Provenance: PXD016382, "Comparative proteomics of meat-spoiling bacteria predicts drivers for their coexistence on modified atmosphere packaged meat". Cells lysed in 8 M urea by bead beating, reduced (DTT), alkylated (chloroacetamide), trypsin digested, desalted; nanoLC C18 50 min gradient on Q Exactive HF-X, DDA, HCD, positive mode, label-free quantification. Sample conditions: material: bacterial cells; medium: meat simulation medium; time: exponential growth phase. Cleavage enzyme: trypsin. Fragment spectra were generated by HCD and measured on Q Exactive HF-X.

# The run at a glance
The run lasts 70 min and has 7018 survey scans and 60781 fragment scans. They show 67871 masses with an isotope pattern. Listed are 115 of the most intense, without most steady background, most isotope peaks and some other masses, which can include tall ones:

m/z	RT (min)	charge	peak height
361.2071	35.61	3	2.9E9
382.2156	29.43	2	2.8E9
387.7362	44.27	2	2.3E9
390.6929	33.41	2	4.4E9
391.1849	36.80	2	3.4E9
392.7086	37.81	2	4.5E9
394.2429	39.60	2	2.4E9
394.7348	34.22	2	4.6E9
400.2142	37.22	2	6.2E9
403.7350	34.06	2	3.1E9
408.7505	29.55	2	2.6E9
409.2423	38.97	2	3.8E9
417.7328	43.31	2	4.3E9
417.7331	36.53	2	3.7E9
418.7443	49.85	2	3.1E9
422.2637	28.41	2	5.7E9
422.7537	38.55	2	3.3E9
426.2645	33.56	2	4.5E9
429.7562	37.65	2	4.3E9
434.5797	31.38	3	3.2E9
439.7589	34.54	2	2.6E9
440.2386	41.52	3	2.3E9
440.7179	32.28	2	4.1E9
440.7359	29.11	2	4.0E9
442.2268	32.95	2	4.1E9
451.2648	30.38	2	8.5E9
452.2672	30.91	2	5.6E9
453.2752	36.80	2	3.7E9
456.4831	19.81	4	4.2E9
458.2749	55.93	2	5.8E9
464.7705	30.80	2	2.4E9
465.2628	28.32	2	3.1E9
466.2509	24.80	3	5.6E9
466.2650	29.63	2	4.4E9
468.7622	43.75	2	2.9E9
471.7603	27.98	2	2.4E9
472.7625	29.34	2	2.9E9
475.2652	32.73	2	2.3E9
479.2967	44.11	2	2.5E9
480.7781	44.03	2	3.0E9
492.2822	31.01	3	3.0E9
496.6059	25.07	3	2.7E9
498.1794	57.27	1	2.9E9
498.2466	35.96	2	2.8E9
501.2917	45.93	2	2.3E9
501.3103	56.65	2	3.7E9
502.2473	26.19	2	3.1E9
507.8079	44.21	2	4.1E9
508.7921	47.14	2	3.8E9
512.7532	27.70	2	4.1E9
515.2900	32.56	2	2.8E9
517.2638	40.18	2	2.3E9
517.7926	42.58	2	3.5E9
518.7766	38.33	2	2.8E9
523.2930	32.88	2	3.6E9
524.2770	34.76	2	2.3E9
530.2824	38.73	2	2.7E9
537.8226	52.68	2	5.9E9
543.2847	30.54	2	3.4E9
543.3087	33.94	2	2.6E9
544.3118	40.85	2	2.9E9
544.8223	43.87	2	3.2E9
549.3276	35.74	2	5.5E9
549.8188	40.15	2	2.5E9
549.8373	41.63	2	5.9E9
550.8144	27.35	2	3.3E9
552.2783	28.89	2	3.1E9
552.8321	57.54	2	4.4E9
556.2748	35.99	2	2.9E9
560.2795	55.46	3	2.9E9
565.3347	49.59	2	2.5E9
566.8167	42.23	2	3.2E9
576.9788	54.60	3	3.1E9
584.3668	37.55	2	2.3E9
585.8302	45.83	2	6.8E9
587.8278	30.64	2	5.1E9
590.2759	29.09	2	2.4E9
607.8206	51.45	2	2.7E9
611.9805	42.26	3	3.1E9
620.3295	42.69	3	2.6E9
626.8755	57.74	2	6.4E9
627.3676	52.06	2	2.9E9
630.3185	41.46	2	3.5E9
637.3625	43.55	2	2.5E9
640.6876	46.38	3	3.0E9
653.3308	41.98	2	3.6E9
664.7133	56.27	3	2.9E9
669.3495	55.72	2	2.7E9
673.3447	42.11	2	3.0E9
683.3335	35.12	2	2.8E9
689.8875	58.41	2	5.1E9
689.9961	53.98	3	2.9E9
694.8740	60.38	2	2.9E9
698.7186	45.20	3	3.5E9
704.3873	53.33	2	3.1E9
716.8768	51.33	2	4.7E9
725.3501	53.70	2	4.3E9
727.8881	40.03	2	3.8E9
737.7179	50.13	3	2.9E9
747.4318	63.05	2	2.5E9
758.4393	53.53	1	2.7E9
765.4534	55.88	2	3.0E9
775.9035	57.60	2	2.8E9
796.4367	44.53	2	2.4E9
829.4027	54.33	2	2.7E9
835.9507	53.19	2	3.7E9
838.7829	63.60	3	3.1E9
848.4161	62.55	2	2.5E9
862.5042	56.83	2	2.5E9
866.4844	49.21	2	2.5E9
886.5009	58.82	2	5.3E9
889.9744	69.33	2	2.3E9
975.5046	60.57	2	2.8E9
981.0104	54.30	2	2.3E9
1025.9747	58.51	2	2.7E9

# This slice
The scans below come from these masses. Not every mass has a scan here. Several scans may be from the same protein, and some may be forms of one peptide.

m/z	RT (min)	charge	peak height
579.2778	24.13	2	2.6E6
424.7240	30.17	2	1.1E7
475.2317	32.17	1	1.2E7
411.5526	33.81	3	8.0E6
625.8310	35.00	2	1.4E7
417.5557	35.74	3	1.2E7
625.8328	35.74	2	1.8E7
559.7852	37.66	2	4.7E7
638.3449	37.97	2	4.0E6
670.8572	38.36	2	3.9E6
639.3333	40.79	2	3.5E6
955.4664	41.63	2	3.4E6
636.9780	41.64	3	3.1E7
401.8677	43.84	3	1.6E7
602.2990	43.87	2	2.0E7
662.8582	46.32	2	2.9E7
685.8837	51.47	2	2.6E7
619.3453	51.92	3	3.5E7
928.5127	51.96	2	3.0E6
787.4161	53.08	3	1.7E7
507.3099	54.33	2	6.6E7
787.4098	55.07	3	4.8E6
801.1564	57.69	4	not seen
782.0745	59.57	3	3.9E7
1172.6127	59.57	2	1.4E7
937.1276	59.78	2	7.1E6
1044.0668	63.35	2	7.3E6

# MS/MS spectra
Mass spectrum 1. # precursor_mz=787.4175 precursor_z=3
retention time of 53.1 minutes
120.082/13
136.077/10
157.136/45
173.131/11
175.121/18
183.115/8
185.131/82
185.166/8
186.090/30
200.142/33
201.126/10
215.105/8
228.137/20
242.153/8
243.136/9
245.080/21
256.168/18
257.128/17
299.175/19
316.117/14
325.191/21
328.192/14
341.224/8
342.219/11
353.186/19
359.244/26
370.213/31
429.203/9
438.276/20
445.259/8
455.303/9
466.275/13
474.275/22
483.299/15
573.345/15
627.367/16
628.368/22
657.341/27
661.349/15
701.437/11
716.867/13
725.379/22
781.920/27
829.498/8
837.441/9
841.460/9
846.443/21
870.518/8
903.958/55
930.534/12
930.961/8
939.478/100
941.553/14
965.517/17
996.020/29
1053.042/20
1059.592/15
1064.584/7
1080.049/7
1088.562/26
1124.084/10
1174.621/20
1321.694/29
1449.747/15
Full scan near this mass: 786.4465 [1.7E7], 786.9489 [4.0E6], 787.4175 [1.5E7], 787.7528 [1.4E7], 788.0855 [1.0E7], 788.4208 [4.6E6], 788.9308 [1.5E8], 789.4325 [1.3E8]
Top candidate: ALANLNADHLSVFVRNYPSMK - very low
Fragment matches:
ion	m/z
imm F	120.082
imm Y	136.077
a2	157.136
b2	185.131
b3	256.168
int. LAN	299.175
a4	342.219
b4-NH3	353.186
b4	370.213
a5	455.303
b5-NH3	466.275
b5	483.299
y16-NH3++	930.961
y16++	939.478
y17++	996.020
y18++	1053.042
y19-NH3++	1080.049
y19++	1088.562

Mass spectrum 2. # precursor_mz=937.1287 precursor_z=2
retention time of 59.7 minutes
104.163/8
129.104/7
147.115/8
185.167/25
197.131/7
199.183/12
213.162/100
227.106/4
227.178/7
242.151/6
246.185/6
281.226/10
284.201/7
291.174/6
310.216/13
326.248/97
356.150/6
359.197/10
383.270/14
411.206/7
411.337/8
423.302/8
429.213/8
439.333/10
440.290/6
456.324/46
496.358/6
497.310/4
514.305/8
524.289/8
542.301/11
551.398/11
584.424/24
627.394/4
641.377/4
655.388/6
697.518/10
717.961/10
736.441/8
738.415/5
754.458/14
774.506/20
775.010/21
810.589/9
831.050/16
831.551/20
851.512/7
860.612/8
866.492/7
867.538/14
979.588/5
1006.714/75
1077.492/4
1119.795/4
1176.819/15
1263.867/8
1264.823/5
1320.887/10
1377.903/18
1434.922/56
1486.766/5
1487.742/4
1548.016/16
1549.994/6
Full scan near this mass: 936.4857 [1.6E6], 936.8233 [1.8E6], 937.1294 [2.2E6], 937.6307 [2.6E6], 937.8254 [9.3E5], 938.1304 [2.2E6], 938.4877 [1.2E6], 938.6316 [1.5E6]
Top candidate: IVIIGGGSGLPVIIKPLVK - very high
Fragment matches:
ion	m/z
y1-H2O	129.104
y1	147.115
a2	185.167
int. PV	197.131
int. II-CO	199.183
b2	213.162
int. II	227.178
y2	246.185
int. IIG	284.201
int. LPV	310.216
b3	326.248
int. VIIG	383.270
a4	411.337
int. LPVI	423.302
b4	439.333
y4	456.324
b5	496.358
int. PVIIK	551.398
y5	584.424
y6	697.518
y15++	717.961
b9-H2O	736.441
b9	754.458
y16++	774.506
y16++ M+1	775.010
y7	810.589
y17++	831.050
y17++ M+1	831.551
b10	867.538
y9	1006.714
y10	1119.795
y11	1176.819
y12	1263.867
y13	1320.887
y14	1377.903
y15	1434.922
y16	1548.016

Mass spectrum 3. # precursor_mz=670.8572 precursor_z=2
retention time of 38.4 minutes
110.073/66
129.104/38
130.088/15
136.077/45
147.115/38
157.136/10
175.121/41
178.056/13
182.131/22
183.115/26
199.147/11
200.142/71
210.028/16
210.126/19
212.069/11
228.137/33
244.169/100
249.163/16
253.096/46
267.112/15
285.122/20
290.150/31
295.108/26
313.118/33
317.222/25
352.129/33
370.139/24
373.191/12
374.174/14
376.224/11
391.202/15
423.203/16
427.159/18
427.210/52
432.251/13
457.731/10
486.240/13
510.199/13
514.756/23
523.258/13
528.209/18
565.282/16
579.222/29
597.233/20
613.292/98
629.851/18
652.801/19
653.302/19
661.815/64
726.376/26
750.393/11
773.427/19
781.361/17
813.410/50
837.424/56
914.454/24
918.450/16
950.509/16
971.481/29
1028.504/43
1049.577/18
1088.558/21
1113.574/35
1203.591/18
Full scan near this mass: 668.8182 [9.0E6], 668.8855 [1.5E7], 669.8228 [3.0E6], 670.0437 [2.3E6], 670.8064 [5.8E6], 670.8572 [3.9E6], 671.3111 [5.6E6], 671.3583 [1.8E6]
Top candidate: QVYISNIM(ox)TQK - very high
Fragment matches:
ion	m/z
y1-H2O	129.104
y1-NH3	130.088
imm Y	136.077
y1	147.115
a2	200.142
b2-H2O	210.126
b2	228.137
b3-H2O	373.191
b3-NH3	374.174
y3	376.224
b3	391.202
y4	523.258
y6	750.393
y7-CH4SO	773.427
y7	837.424
y8	950.509
y9-CH4SO	1049.577
y9	1113.574
Looks chimeric with: HDGILEDEDGIK (2+, m/z 670.83): b2 253.096, y3 317.222, b4 423.203, y4 432.251, y8 918.450, y10 1088.558, y11 1203.591

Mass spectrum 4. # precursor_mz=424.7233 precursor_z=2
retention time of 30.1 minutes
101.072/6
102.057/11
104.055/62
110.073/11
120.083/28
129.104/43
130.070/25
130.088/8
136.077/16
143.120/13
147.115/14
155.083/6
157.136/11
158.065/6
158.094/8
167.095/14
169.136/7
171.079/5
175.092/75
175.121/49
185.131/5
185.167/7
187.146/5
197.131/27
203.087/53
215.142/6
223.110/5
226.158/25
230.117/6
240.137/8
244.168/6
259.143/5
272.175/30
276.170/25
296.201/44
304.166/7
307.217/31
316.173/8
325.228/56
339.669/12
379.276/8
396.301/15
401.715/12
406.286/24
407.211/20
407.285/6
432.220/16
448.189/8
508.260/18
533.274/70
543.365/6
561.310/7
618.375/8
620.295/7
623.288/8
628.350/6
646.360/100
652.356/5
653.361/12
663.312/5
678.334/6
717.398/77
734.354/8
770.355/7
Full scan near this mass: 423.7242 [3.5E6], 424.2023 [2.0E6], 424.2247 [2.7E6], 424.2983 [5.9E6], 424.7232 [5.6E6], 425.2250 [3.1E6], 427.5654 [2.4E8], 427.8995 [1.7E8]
Top candidate: MALTQER - very high
Fragment matches:
ion	m/z
imm Q	101.072
imm E	102.057
imm M	104.055
int. AL-CO	157.136
y1-NH3	158.094
a2	175.092
y1	175.121
int. AL	185.131
int. LT-CO	187.146
int. LT-H2O	197.131
b2	203.087
int. LT	215.142
int. TQ	230.117
y2	304.166
b3	316.173
y4	533.274
y5-H2O	628.350
y5	646.360
y6	717.398

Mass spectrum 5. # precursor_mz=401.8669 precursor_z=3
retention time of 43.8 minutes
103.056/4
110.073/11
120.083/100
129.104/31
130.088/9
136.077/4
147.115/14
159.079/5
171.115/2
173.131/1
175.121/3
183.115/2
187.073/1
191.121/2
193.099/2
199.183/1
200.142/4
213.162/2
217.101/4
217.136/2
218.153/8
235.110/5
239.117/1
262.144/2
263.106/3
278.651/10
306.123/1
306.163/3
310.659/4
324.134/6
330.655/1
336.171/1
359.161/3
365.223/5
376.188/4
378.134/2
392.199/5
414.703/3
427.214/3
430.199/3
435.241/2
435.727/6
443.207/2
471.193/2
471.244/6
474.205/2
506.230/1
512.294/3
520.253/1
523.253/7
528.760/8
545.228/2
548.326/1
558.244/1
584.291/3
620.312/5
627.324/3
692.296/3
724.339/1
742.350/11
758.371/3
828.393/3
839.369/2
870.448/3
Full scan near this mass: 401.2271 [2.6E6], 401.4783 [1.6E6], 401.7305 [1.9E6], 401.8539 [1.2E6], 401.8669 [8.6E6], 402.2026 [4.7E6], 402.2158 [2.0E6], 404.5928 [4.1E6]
Top candidate: FDAKDDFFAK - very high
Fragment matches:
ion	m/z
imm F	120.083
y1-H2O	129.104
y1-NH3	130.088
y1	147.115
int. DA-CO	159.079
y3++	183.115
int. DA	187.073
y2-H2O	200.142
y2	218.153
a2	235.110
b2	263.106
int. KDD	359.161
y3	365.223
int. DDF	378.134
y7-NH3++	427.214
int. DAKD	430.199
y7++	435.727
y8++	471.244
int. KDDF	506.230
y4	512.294
y9++	528.760
y5	627.324
b6	692.296
y6-H2O	724.339
y6	742.350
b7	839.369
y7	870.448

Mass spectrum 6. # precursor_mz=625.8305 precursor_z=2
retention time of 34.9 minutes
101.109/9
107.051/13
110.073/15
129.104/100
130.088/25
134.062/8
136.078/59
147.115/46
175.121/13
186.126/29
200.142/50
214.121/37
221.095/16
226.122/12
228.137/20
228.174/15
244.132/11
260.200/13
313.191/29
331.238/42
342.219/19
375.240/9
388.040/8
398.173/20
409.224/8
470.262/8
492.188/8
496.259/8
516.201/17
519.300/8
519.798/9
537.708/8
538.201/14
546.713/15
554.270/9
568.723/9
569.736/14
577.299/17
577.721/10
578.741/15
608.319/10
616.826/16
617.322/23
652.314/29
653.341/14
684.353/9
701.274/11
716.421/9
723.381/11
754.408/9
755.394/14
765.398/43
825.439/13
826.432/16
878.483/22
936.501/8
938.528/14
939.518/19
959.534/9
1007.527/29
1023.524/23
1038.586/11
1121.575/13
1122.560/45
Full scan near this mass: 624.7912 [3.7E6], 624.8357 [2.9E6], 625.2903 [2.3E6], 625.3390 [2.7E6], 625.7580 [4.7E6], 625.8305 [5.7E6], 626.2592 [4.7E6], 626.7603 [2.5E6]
Top candidate: KN(deam)EIINEYAR - very high
Fragment matches:
ion	m/z
a1	101.109
imm Y	136.078
y1	175.121
b2-H2O	226.122
b2	244.132
y3	409.224
precursor-H2O++	616.826
precursor-NH3++	617.322
y5	652.314
y6	765.398
y7	878.483
y8	1007.527
y9	1122.560

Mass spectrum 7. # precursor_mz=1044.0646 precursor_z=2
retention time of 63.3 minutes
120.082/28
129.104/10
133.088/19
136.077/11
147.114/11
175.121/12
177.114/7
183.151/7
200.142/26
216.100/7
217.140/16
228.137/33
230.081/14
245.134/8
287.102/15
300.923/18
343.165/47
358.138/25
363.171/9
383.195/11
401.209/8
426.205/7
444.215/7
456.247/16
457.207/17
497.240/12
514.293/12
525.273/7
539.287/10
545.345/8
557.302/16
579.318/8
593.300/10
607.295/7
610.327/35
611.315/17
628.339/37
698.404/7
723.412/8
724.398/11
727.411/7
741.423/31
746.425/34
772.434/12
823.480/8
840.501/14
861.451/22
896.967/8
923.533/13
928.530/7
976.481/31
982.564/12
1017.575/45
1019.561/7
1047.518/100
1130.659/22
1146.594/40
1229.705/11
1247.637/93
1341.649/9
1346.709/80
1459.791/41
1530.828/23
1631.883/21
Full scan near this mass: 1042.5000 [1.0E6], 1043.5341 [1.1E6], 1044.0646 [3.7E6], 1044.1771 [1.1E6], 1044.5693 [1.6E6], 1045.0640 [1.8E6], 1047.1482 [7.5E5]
Top candidate: NIDLTAIVTVADDGGSSGLLR - very high
Fragment matches:
ion	m/z
y1	175.121
a2	200.142
b2	228.137
int. DGG	230.081
b3	343.165
int. DLTA	401.209
b4	456.247
b5-H2O	539.287
y5	545.345
b5	557.302
b6-H2O	610.327
b6-NH3	611.315
b6	628.339
b7-H2O	723.412
b7-NH3	724.398
b7	741.423
y8	746.425
y9	861.451
b9-H2O	923.533
y10	976.481
y11	1047.518
y12	1146.594
y13	1247.637
y14	1346.709
y15	1459.791
y16	1530.828
y17	1631.883

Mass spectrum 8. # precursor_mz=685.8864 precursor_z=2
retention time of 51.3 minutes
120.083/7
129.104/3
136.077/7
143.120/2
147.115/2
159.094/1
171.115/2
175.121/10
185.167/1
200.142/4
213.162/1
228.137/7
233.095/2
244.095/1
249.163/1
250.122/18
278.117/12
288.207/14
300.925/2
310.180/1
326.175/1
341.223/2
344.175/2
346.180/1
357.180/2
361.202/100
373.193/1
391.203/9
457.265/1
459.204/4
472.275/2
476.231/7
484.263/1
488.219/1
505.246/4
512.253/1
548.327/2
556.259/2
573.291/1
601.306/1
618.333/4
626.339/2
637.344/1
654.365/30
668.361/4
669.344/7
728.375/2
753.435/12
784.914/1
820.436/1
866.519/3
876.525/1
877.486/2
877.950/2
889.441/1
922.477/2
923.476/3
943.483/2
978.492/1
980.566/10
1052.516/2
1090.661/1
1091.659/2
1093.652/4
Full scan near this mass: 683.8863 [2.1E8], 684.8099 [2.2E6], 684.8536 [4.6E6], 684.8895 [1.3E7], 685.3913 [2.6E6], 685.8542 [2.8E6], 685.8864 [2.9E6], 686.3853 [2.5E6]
Top candidate: NYINIVPPGDIR - very high
Fragment matches:
ion	m/z
imm Y	136.077
y1	175.121
int. IV-CO	185.167
int. IN-CO	200.142
int. IV	213.162
int. IN	228.137
a2	250.122
b2	278.117
y2	288.207
int. INI	341.223
b3-H2O	373.193
b3	391.203
b4-NH3	488.219
b4	505.246
b5-NH3	601.306
b5	618.333
y6-NH3	637.344
y6	654.365
y7	753.435
y8	866.519
y9	980.566
y10	1093.652

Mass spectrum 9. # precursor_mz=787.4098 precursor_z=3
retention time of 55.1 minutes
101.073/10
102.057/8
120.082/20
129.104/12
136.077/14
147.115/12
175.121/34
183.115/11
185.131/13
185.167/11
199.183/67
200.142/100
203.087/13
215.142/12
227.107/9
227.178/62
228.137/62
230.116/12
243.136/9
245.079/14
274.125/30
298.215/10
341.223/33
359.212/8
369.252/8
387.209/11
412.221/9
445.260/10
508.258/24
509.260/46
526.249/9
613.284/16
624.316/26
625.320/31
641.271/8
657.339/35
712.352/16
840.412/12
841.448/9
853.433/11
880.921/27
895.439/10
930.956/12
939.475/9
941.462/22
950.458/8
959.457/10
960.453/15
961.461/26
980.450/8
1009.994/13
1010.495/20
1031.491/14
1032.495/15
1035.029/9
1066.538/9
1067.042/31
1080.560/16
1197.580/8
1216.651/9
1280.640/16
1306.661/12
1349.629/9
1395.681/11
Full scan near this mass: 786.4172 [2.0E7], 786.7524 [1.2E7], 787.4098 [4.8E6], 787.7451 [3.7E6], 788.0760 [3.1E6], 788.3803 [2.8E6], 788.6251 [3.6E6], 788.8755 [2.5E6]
Top candidate: NILVAMSHVDPEITQVM(ox)QYR - very high
Fragment matches:
ion	m/z
imm Q	101.073
imm E	102.057
imm Y	136.077
y1	175.121
a2	200.142
b2	228.137
b3	341.223
y4	613.284
y5	712.352
y6	840.412
b17-NH3++	939.475
y7	941.462
y17++	1010.495
y18++	1067.042
b10	1080.560
y10-CH4SO	1216.651
y10	1280.640
b12	1306.661
y11	1395.681

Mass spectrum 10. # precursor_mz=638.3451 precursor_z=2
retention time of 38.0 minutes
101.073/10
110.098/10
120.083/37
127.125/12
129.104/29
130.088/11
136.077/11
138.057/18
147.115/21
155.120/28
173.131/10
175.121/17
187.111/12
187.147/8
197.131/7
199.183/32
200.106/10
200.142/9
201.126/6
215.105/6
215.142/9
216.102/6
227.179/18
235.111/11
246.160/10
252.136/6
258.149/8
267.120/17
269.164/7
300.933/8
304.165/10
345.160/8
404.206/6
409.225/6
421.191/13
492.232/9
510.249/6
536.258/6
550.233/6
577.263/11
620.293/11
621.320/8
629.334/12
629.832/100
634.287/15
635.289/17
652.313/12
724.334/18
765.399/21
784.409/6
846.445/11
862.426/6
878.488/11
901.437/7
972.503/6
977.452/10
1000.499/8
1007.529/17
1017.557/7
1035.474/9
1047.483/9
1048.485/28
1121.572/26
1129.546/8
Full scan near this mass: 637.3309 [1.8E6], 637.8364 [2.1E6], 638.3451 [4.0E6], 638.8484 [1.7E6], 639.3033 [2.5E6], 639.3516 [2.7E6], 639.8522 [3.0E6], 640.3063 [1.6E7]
Against scan 6, this peptide measures about 25.03 Da heavier. Recurring here: scan 6's y1, y3, y5, y6, y7 and y8. Moved by the same mass: that scan's b2 to 269.164.
Top candidate: (+26)-KNEIINEYAR - high
Fragment matches:
ion	m/z
a1	127.125
imm Y	136.077
b1	155.120
y1	175.121
y2	246.160
b2-NH3	252.136
b2	269.164
y3	409.225
precursor-NH3++	629.832
y5-NH3	635.289
y5	652.313
y6	765.399
y7	878.488
y8	1007.529
y9	1121.572

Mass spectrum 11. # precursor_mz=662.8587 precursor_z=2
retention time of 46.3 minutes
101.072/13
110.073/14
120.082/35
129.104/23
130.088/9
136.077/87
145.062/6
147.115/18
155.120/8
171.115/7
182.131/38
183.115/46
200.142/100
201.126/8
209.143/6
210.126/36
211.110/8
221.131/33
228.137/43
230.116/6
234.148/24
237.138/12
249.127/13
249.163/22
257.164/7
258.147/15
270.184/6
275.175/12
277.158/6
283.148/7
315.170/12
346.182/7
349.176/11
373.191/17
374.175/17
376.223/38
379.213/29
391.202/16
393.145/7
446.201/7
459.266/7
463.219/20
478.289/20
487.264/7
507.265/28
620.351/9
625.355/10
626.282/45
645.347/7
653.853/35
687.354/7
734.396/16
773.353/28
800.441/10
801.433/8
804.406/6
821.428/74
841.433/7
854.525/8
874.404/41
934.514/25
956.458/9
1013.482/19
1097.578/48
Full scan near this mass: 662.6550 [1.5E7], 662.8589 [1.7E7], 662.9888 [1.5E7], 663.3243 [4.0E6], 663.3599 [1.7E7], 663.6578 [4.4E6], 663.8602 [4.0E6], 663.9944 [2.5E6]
Compared with scan 3, this peptide measures about 16.00 Da lighter. The peaks in common include scan 3's b2, b3, y1 and y3. Shifted by that mass: that scan's y4 to 507.265, y6 to 734.396, y7 to 821.428, y8 to 934.514, y9 to 1097.578.
Top candidate: QVYISNIMTQK - very high
Fragment matches:
ion	m/z
a1	101.072
y1-H2O	129.104
y1-NH3	130.088
imm Y	136.077
y1	147.115
int. IS-H2O	183.115
a2	200.142
int. IS	201.126
b2-H2O	210.126
b2-NH3	211.110
b2	228.137
int. TQ	230.116
int. YI-CO	249.163
y2-H2O	257.164
y2-NH3	258.147
y2	275.175
int. YI	277.158
int. ISN	315.170
int. IMT	346.182
b3-H2O	373.191
b3-NH3	374.175
y3	376.223
b3	391.202
b4-NH3	487.264
y4	507.265
y5	620.351
precursor-H2O++	653.853
b6-H2O	687.354
y6	734.396
b7-H2O	800.441
y7-NH3	804.406
y7	821.428
y8	934.514
y9	1097.578

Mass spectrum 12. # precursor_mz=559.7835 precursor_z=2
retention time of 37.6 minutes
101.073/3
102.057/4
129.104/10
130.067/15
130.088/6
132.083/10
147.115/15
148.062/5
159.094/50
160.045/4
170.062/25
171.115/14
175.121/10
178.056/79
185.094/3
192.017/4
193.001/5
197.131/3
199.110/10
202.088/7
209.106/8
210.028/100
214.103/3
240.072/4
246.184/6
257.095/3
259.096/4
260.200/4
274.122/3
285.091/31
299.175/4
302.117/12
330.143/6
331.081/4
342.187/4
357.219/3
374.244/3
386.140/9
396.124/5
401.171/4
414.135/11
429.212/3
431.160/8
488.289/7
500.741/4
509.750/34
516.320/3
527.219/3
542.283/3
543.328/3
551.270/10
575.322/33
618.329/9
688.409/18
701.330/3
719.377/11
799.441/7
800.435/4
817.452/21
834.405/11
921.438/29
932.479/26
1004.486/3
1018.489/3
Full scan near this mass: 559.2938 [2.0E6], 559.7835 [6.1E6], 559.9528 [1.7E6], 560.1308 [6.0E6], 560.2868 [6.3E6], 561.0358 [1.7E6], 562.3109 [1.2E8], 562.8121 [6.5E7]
Top candidate: WDEISNQVK - very high
Fragment matches:
ion	m/z
imm Q	101.073
imm E	102.057
y1-H2O	129.104
y1-NH3	130.088
y1	147.115
imm W	159.094
y2	246.184
a2	274.122
b2	302.117
int. SNQ	330.143
y3-NH3	357.219
y3	374.244
int. SNQV	429.212
b3	431.160
y4	488.289
precursor-NH3++	551.270
y5	575.322
y6	688.409
y7-H2O	799.441
y7	817.452
y8	932.479

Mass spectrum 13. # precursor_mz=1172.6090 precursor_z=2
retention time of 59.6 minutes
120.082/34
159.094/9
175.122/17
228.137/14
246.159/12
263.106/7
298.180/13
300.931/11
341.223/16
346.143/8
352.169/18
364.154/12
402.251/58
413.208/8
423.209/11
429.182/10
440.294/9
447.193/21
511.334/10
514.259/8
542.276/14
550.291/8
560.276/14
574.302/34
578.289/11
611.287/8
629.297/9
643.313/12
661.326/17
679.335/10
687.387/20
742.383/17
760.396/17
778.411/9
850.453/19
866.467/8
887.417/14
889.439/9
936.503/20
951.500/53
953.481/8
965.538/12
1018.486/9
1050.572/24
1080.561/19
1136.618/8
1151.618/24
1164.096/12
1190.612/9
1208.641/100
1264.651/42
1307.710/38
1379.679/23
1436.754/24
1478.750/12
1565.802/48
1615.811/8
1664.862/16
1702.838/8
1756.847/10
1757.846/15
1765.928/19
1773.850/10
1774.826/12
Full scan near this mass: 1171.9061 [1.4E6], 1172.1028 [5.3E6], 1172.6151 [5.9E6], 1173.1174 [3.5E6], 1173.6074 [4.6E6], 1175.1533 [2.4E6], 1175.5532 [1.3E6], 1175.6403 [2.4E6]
Against scan 9, the neutral mass is about 16.00 Da lighter. The peaks in common include that scan's b2, b3, b10 and y1. Shifted by that mass: scan 9's y10 to 1264.651, y11 to 1379.679.
Top candidate: NILVAMSHVDPEITQVMQYR - very high
Fragment matches:
ion	m/z
y1	175.122
b2	228.137
b3	341.223
b4	440.294
b5	511.334
y5-NH3	679.335
b8	866.467
b9	965.538
b10	1080.561
precursor-NH3++	1164.096
y10	1264.651
y11	1379.679
y12	1478.750
y13	1615.811
y14	1702.838
Looks chimeric with: FDTTLTVEEVGTVTYLGDGVAR (2+, m/z 1172.10): y2 246.159, b2 263.106, b3 364.154, y4 402.251, y6 574.302, b5 578.289, y7 687.387, b7 778.411, y8 850.453, y9 951.500, y10 1050.572, y11 1151.618, y12 1208.641, y13 1307.710, y14 1436.754, y15 1565.802, y16 1664.862, y17 1765.928

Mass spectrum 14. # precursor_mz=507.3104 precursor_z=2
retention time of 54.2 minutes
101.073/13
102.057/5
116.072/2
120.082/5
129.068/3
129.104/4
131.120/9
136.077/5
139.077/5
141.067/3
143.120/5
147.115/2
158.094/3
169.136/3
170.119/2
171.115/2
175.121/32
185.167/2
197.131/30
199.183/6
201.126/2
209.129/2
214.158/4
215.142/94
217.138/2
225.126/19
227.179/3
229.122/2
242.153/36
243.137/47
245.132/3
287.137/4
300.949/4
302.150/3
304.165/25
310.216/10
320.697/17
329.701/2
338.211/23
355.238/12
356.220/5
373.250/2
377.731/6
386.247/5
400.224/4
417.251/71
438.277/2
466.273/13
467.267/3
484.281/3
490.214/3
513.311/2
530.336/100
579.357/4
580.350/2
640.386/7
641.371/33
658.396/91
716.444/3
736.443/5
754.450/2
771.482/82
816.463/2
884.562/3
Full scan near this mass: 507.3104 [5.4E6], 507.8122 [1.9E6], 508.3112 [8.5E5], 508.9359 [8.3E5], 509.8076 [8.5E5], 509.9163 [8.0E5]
Top candidate: ELLQILER - very high
Fragment matches:
ion	m/z
imm Q	101.073
a1	102.057
y1-NH3	158.094
y1	175.121
int. LL-CO	199.183
int. LQ-CO	214.158
a2	215.142
b2-H2O	225.126
int. LL	227.179
int. LQ	242.153
b2	243.137
y2-NH3	287.137
y2	304.165
y5-H2O++	320.697
y5++	329.701
b3-H2O	338.211
int. LLQ	355.238
b3	356.220
y6-NH3++	377.731
y6++	386.247
y3-NH3	400.224
y3	417.251
b4-H2O	466.273
b4	484.281
y4-NH3	513.311
y4	530.336
b5-H2O	579.357
y5-H2O	640.386
y5-NH3	641.371
y5	658.396
y6-NH3	754.450
y6	771.482
y7	884.562

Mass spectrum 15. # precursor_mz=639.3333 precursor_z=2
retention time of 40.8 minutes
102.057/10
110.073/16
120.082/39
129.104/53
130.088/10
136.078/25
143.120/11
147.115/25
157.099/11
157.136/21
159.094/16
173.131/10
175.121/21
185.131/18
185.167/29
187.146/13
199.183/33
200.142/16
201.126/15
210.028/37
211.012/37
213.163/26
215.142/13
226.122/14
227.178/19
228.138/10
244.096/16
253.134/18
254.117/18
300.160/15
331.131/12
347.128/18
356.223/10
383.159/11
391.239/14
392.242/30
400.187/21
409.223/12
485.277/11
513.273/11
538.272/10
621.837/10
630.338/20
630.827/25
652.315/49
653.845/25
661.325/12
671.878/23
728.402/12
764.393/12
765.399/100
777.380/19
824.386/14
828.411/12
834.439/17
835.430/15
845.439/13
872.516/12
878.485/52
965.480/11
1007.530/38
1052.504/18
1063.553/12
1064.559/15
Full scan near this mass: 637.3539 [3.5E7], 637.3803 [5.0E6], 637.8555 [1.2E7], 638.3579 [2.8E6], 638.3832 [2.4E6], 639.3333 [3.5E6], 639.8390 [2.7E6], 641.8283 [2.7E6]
Against scan 10, this peptide measures about 1.98 Da heavier. Shared peaks include scan 10's y1, y3, y5, y6, y7 and y8. Shifted by that mass: scan 10's b1 to 157.099.
Top candidate: (fo)-KNEIINEYAR - moderate / K(fo)NEIINEYAR - very low
Fragment matches (best match):
ion	m/z
imm E	102.057
a1	129.104
imm Y	136.078
b1	157.099
y1	175.121
b2-H2O	253.134
b2-NH3	254.117
int. EII	356.223
b3-NH3	383.159
b3	400.187
y3	409.223
a4	485.277
b4	513.273
y4	538.272
precursor-H2O++	630.338
precursor-NH3++	630.827
y5	652.315
y6	765.399
y7	878.485
y8	1007.530

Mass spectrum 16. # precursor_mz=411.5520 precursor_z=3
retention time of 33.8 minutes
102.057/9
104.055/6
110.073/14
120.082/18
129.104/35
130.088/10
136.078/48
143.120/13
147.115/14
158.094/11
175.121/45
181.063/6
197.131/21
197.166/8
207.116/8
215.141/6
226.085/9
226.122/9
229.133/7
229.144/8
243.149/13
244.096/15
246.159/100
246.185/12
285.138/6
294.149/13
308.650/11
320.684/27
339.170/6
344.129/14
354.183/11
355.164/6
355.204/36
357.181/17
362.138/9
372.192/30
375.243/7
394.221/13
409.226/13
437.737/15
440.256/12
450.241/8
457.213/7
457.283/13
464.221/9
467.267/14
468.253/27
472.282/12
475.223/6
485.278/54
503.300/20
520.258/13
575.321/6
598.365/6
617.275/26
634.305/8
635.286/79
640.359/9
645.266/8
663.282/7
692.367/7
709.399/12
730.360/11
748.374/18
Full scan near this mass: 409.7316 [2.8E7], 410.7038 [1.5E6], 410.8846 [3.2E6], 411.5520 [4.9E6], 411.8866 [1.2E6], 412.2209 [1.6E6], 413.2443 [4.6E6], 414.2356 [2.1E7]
Against scan 10, the neutral mass is about 43.04 Da lighter. Recurring here: that scan's y1, y2 and y3.
Top candidate: KNEIIN(-nh3)EYAR - moderate
Fragment matches:
ion	m/z
imm E	102.057
imm Y	136.078
y1-NH3	158.094
y1	175.121
int. NE-H2O	226.085
b2-NH3	226.122
y2-NH3	229.133
b2	243.149
int. NE	244.096
y2	246.159
int. NEI-H2O	339.170
b3-H2O	354.183
b3-NH3	355.164
int. NEI	357.181
b3	372.192
y3	409.226
a4	457.283
b4-H2O	467.267
b4-NH3	468.253
b4	485.278
y4-H2O	520.258
b5	598.365
y5-H2O	617.275
y5	635.286
y6-H2O	730.360
y6	748.374

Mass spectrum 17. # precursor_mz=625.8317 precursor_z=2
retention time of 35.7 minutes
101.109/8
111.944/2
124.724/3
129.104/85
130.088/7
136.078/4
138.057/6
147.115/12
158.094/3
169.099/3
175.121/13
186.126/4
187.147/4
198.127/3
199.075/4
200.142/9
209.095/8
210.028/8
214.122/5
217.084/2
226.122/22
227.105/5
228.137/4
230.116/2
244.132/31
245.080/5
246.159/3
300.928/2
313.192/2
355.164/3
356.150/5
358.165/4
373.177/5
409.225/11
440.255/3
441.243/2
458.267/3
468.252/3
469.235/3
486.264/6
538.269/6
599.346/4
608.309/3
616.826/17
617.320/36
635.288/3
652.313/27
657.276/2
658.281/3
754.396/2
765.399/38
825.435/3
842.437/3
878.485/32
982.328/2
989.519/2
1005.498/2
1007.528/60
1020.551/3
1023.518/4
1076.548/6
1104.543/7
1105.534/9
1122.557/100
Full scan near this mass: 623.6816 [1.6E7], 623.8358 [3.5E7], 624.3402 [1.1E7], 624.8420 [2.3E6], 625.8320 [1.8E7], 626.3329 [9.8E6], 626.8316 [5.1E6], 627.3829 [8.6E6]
Same precursor as scan 6. The peaks in common include that scan's b2, y1, y3, y5, y6, y7, y8 and y9.
Top candidate: KN(deam)EIINEYAR - very high
Fragment matches:
ion	m/z
a1	101.109
imm Y	136.078
y1-NH3	158.094
y1	175.121
int. IN-CO	200.142
int. N(deam)E-CO	217.084
b2-H2O	226.122
b2-NH3	227.105
int. IN	228.137
b2	244.132
int. N(deam)E	245.080
y2	246.159
b3-H2O	355.164
b3-NH3	356.150
int. N(deam)EI	358.165
b3	373.177
y3	409.225
a4	458.267
b4-H2O	468.252
b4-NH3	469.235
b4	486.264
y4	538.269
b5	599.346
precursor-H2O++	616.826
precursor-NH3++	617.320
y5-NH3	635.288
y5	652.313
y6	765.399
b7	842.437
y7	878.485
y8-H2O	989.519
b8	1005.498
y8	1007.528
b9	1076.548
y9-H2O	1104.543
y9-NH3	1105.534
y9	1122.557

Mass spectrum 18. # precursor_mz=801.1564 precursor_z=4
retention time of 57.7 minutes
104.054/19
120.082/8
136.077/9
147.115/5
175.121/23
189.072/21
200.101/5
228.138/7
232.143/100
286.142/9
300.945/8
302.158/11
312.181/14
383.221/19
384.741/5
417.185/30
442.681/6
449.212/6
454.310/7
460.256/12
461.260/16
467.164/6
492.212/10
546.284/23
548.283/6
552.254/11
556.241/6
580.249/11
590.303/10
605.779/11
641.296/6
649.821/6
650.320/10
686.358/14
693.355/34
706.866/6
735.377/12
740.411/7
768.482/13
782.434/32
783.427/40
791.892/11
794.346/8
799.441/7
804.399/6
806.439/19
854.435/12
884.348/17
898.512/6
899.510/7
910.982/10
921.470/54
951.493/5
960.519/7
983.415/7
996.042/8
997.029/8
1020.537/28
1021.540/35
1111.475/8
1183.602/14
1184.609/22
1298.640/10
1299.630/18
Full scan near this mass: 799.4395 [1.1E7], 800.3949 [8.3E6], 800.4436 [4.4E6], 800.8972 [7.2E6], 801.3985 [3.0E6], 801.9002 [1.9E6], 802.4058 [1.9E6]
Top candidate: HEGDTGSAEVQVAVLTADINELNTHMAIHK isolated at M+1 - high
Fragment matches:
ion	m/z
imm M	104.054
y1	147.115
b9++	442.681
b10++	492.212
b11++	556.241
b12++	605.779
b13++	641.296
y15++	854.435
b9	884.348
y16++	910.982
y8	951.493
y17++	960.519
b10	983.415
y18++	996.042
b11	1111.475

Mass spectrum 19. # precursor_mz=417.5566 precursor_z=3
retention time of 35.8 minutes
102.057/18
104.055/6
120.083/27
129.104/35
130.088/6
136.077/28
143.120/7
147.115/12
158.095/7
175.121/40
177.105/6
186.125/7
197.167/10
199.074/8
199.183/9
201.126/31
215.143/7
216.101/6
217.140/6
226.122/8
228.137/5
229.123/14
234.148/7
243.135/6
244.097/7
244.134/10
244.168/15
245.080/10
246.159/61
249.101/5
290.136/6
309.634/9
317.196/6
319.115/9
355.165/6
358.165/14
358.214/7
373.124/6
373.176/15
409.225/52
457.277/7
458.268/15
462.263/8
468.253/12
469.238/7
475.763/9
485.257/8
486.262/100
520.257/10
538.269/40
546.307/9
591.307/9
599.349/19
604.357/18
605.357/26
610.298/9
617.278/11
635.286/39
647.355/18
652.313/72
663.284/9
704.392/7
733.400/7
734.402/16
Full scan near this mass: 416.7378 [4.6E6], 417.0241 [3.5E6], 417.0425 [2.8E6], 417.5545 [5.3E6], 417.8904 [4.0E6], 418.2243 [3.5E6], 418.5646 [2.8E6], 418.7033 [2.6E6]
Same neutral mass as scan 17, in a different charge state and at about the same time. The peaks in common include scan 17's b3, b4, b5, y1, y2, y3, y4 and y5.
Top candidate: KN(deam)EIINEYAR - very high
Fragment matches:
ion	m/z
imm E	102.057
imm Y	136.077
y1-NH3	158.095
y1	175.121
int. EI-CO	215.143
int. NE-CO	216.101
b2-H2O	226.122
int. IN	228.137
int. EI	243.135
int. NE	244.097
b2	244.134
int. N(deam)E	245.080
y2	246.159
b3-H2O	355.165
int. N(deam)EI	358.165
b3	373.176
y3	409.225
a4	458.268
b4-H2O	468.253
b4-NH3	469.238
b4	486.262
y4-H2O	520.257
y4	538.269
b5	599.349
y5-NH3	635.286
y5	652.313

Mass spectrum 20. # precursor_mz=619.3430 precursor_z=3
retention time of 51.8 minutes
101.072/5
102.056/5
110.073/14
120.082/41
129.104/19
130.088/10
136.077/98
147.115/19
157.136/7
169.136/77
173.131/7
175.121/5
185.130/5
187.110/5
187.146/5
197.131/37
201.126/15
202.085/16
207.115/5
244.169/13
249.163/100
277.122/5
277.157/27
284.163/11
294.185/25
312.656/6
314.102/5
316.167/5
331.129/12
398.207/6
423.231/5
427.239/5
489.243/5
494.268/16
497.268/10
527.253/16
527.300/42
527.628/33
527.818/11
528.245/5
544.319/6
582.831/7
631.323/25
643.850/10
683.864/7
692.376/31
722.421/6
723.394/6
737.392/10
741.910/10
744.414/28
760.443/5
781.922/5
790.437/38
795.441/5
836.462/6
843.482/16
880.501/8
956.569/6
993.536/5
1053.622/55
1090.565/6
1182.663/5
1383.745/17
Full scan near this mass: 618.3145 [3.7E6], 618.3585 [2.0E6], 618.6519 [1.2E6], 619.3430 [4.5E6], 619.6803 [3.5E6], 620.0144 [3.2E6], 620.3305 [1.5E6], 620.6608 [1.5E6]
Top candidate: IYPVSNEPLVLHAEFK - very high
Fragment matches:
ion	m/z
imm E	102.056
imm H	110.073
imm F	120.082
y1-H2O	129.104
y1-NH3	130.088
imm Y	136.077
y1	147.115
int. PV-CO	169.136
int. VS	187.110
int. PV	197.131
int. SN	202.085
a2	249.163
int. EF	277.122
b2	277.157
int. PVS	284.163
y2	294.185
y5++	316.167
int. SNE	331.129
int. PVSN	398.207
y3	423.231
y4	494.268
int. PVSNE	527.253
y10-H2O++	582.831
y5	631.323
y12-NH3++	683.864
y12++	692.376
y13++	741.910
y6	744.414
b14++	781.922
y14++	790.437
y7	843.482
y8	956.569
y9	1053.622
y10	1182.663
y12	1383.745

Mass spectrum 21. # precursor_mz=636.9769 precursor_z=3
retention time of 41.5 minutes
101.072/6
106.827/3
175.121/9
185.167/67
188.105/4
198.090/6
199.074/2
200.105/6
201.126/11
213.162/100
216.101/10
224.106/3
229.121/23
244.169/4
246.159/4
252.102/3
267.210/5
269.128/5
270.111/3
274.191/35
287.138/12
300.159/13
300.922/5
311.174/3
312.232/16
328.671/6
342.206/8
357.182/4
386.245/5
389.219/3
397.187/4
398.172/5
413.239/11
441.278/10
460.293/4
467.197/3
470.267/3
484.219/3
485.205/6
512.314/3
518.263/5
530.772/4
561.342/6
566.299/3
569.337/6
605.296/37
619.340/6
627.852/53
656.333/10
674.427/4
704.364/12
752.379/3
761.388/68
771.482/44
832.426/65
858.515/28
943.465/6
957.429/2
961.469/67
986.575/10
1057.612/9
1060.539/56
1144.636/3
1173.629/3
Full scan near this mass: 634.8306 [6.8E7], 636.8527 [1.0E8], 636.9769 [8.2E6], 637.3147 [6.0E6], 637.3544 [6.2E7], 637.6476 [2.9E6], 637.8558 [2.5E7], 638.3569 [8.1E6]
Top candidate: unassigned

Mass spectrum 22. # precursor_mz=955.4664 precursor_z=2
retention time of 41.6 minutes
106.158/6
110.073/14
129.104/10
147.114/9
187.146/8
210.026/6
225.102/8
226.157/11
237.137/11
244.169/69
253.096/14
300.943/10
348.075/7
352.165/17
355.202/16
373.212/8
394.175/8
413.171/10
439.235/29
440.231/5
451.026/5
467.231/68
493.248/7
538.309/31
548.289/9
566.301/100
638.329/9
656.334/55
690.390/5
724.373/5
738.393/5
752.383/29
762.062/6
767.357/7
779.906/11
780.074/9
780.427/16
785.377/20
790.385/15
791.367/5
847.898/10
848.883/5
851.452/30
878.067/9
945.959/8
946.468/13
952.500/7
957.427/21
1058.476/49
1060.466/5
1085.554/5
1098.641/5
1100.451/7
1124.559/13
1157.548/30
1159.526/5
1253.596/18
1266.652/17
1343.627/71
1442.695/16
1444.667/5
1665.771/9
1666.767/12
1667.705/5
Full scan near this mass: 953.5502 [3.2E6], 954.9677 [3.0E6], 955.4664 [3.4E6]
Top candidate: TIDHVWVTGDEPGEEPK isolated at M+1 - very high
Fragment matches:
ion	m/z
imm H	110.073
y1-H2O	129.104
y1	147.114
a2	187.146
int. DH-CO	225.102
y2-H2O	226.157
int. HV	237.137
y2	244.169
int. DH	253.096
int. DHV	352.165
y3-H2O	355.202
y3	373.212
int. EPGE	413.171
a4	439.235
b4	467.231
a5	538.309
b5-H2O	548.289
b5	566.301
y6	656.334
b6	752.383
y7	785.377
y14++	790.385
y15++	847.898
b7	851.452
precursor-H2O++	945.959
precursor-H2O++ M+1	946.468
b8	952.500
y9	957.427
y10	1058.476
b10	1124.559
y11	1157.548
b11	1253.596
y12	1343.627
y13	1442.695
b15	1665.771
b15 M+1	1666.767

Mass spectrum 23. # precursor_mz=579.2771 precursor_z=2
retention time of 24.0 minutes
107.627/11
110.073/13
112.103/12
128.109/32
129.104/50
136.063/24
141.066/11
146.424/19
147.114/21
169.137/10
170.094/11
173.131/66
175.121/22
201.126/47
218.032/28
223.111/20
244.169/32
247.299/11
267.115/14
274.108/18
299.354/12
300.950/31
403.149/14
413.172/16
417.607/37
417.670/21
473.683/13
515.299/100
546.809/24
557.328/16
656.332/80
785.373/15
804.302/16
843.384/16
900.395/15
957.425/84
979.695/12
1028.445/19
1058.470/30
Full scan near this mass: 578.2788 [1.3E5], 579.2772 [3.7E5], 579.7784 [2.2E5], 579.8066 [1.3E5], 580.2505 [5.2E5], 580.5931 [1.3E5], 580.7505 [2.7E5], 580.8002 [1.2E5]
Top candidate: VTGDEPGEEPK - very high
Fragment matches:
ion	m/z
y1-H2O	129.104
y1	147.114
a2	173.131
b2	201.126
y2	244.169
int. TGD	274.108
int. TGDE	403.149
int. EPGE	413.172
y6	656.332
y7	785.373
y8	900.395
y9	957.425
y10	1058.470

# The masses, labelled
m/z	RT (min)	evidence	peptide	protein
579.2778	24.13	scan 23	VTGDEPGEEPK	Putative gluconeogenesis factor (A0A9Q3SYB8)
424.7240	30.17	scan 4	MALTQER	rpsO
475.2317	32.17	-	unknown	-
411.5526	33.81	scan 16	KNEIIN(-nh3)EYAR (uncertain)	rpsO, if the peptide is right
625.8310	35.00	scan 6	KN(deam)EIINEYAR	rpsO
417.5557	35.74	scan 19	KN(deam)EIINEYAR	rpsO
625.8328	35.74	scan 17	KN(deam)EIINEYAR	rpsO
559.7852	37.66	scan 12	WDEISNQVK	Putative gluconeogenesis factor (A0A9Q3SYB8)
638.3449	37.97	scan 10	(+26)-KNEIINEYAR	rpsO
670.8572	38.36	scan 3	QVYISNIM(ox)TQK	Putative gluconeogenesis factor (A0A9Q3SYB8)
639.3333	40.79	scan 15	(fo)-KNEIINEYAR (uncertain)	rpsO, if the peptide is right
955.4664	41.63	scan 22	TIDHVWVTGDEPGEEPK isolated at M+1	Putative gluconeogenesis factor (A0A9Q3SYB8)
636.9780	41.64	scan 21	unknown	-
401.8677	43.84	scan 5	FDAKDDFFAK	Putative gluconeogenesis factor (A0A9Q3SYB8)
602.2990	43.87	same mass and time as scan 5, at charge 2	FDAKDDFFAK	Putative gluconeogenesis factor (A0A9Q3SYB8)
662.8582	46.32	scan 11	QVYISNIMTQK	Putative gluconeogenesis factor (A0A9Q3SYB8)
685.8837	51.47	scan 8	NYINIVPPGDIR	Putative gluconeogenesis factor (A0A9Q3SYB8)
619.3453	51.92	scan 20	IYPVSNEPLVLHAEFK	Putative gluconeogenesis factor (A0A9Q3SYB8)
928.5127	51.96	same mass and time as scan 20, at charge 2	IYPVSNEPLVLHAEFK	Putative gluconeogenesis factor (A0A9Q3SYB8)
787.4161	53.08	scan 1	ALANLNADHLSVFVRNYPSMK (only a guess)	-
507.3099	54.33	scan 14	ELLQILER	Putative gluconeogenesis factor (A0A9Q3SYB8)
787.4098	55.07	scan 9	NILVAMSHVDPEITQVM(ox)QYR	a variant or close relative of Putative gluconeogenesis factor (A0A9Q3SYB8)
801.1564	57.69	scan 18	HEGDTGSAEVQVAVLTADINELNTHMAIHK isolated at M+1	rpsO
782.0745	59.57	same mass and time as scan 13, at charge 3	NILVAMSHVDPEITQVMQYR	a variant or close relative of Putative gluconeogenesis factor (A0A9Q3SYB8)
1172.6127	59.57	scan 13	NILVAMSHVDPEITQVMQYR	a variant or close relative of Putative gluconeogenesis factor (A0A9Q3SYB8)
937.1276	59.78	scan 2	IVIIGGGSGLPVIIKPLVK	Putative gluconeogenesis factor (A0A9Q3SYB8)
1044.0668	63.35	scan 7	NIDLTAIVTVADDGGSSGLLR	Putative gluconeogenesis factor (A0A9Q3SYB8)

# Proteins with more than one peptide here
- Scans 2, 3, 5, 7, 8, 9, 11, 12, 13, 14, 20, 22 and 23: 11 peptides of Putative gluconeogenesis factor (C122C_0982, A0A9Q3SYB8) or of its close relatives.
- Scans 4, 6, 10, 17, 18 and 19: 3 peptides of Small ribosomal subunit protein uS15 (rpsO, A0AB35G1N5). These scans cover residues 1-47 of its 89 residues. Scans 15 and 16 may belong here too.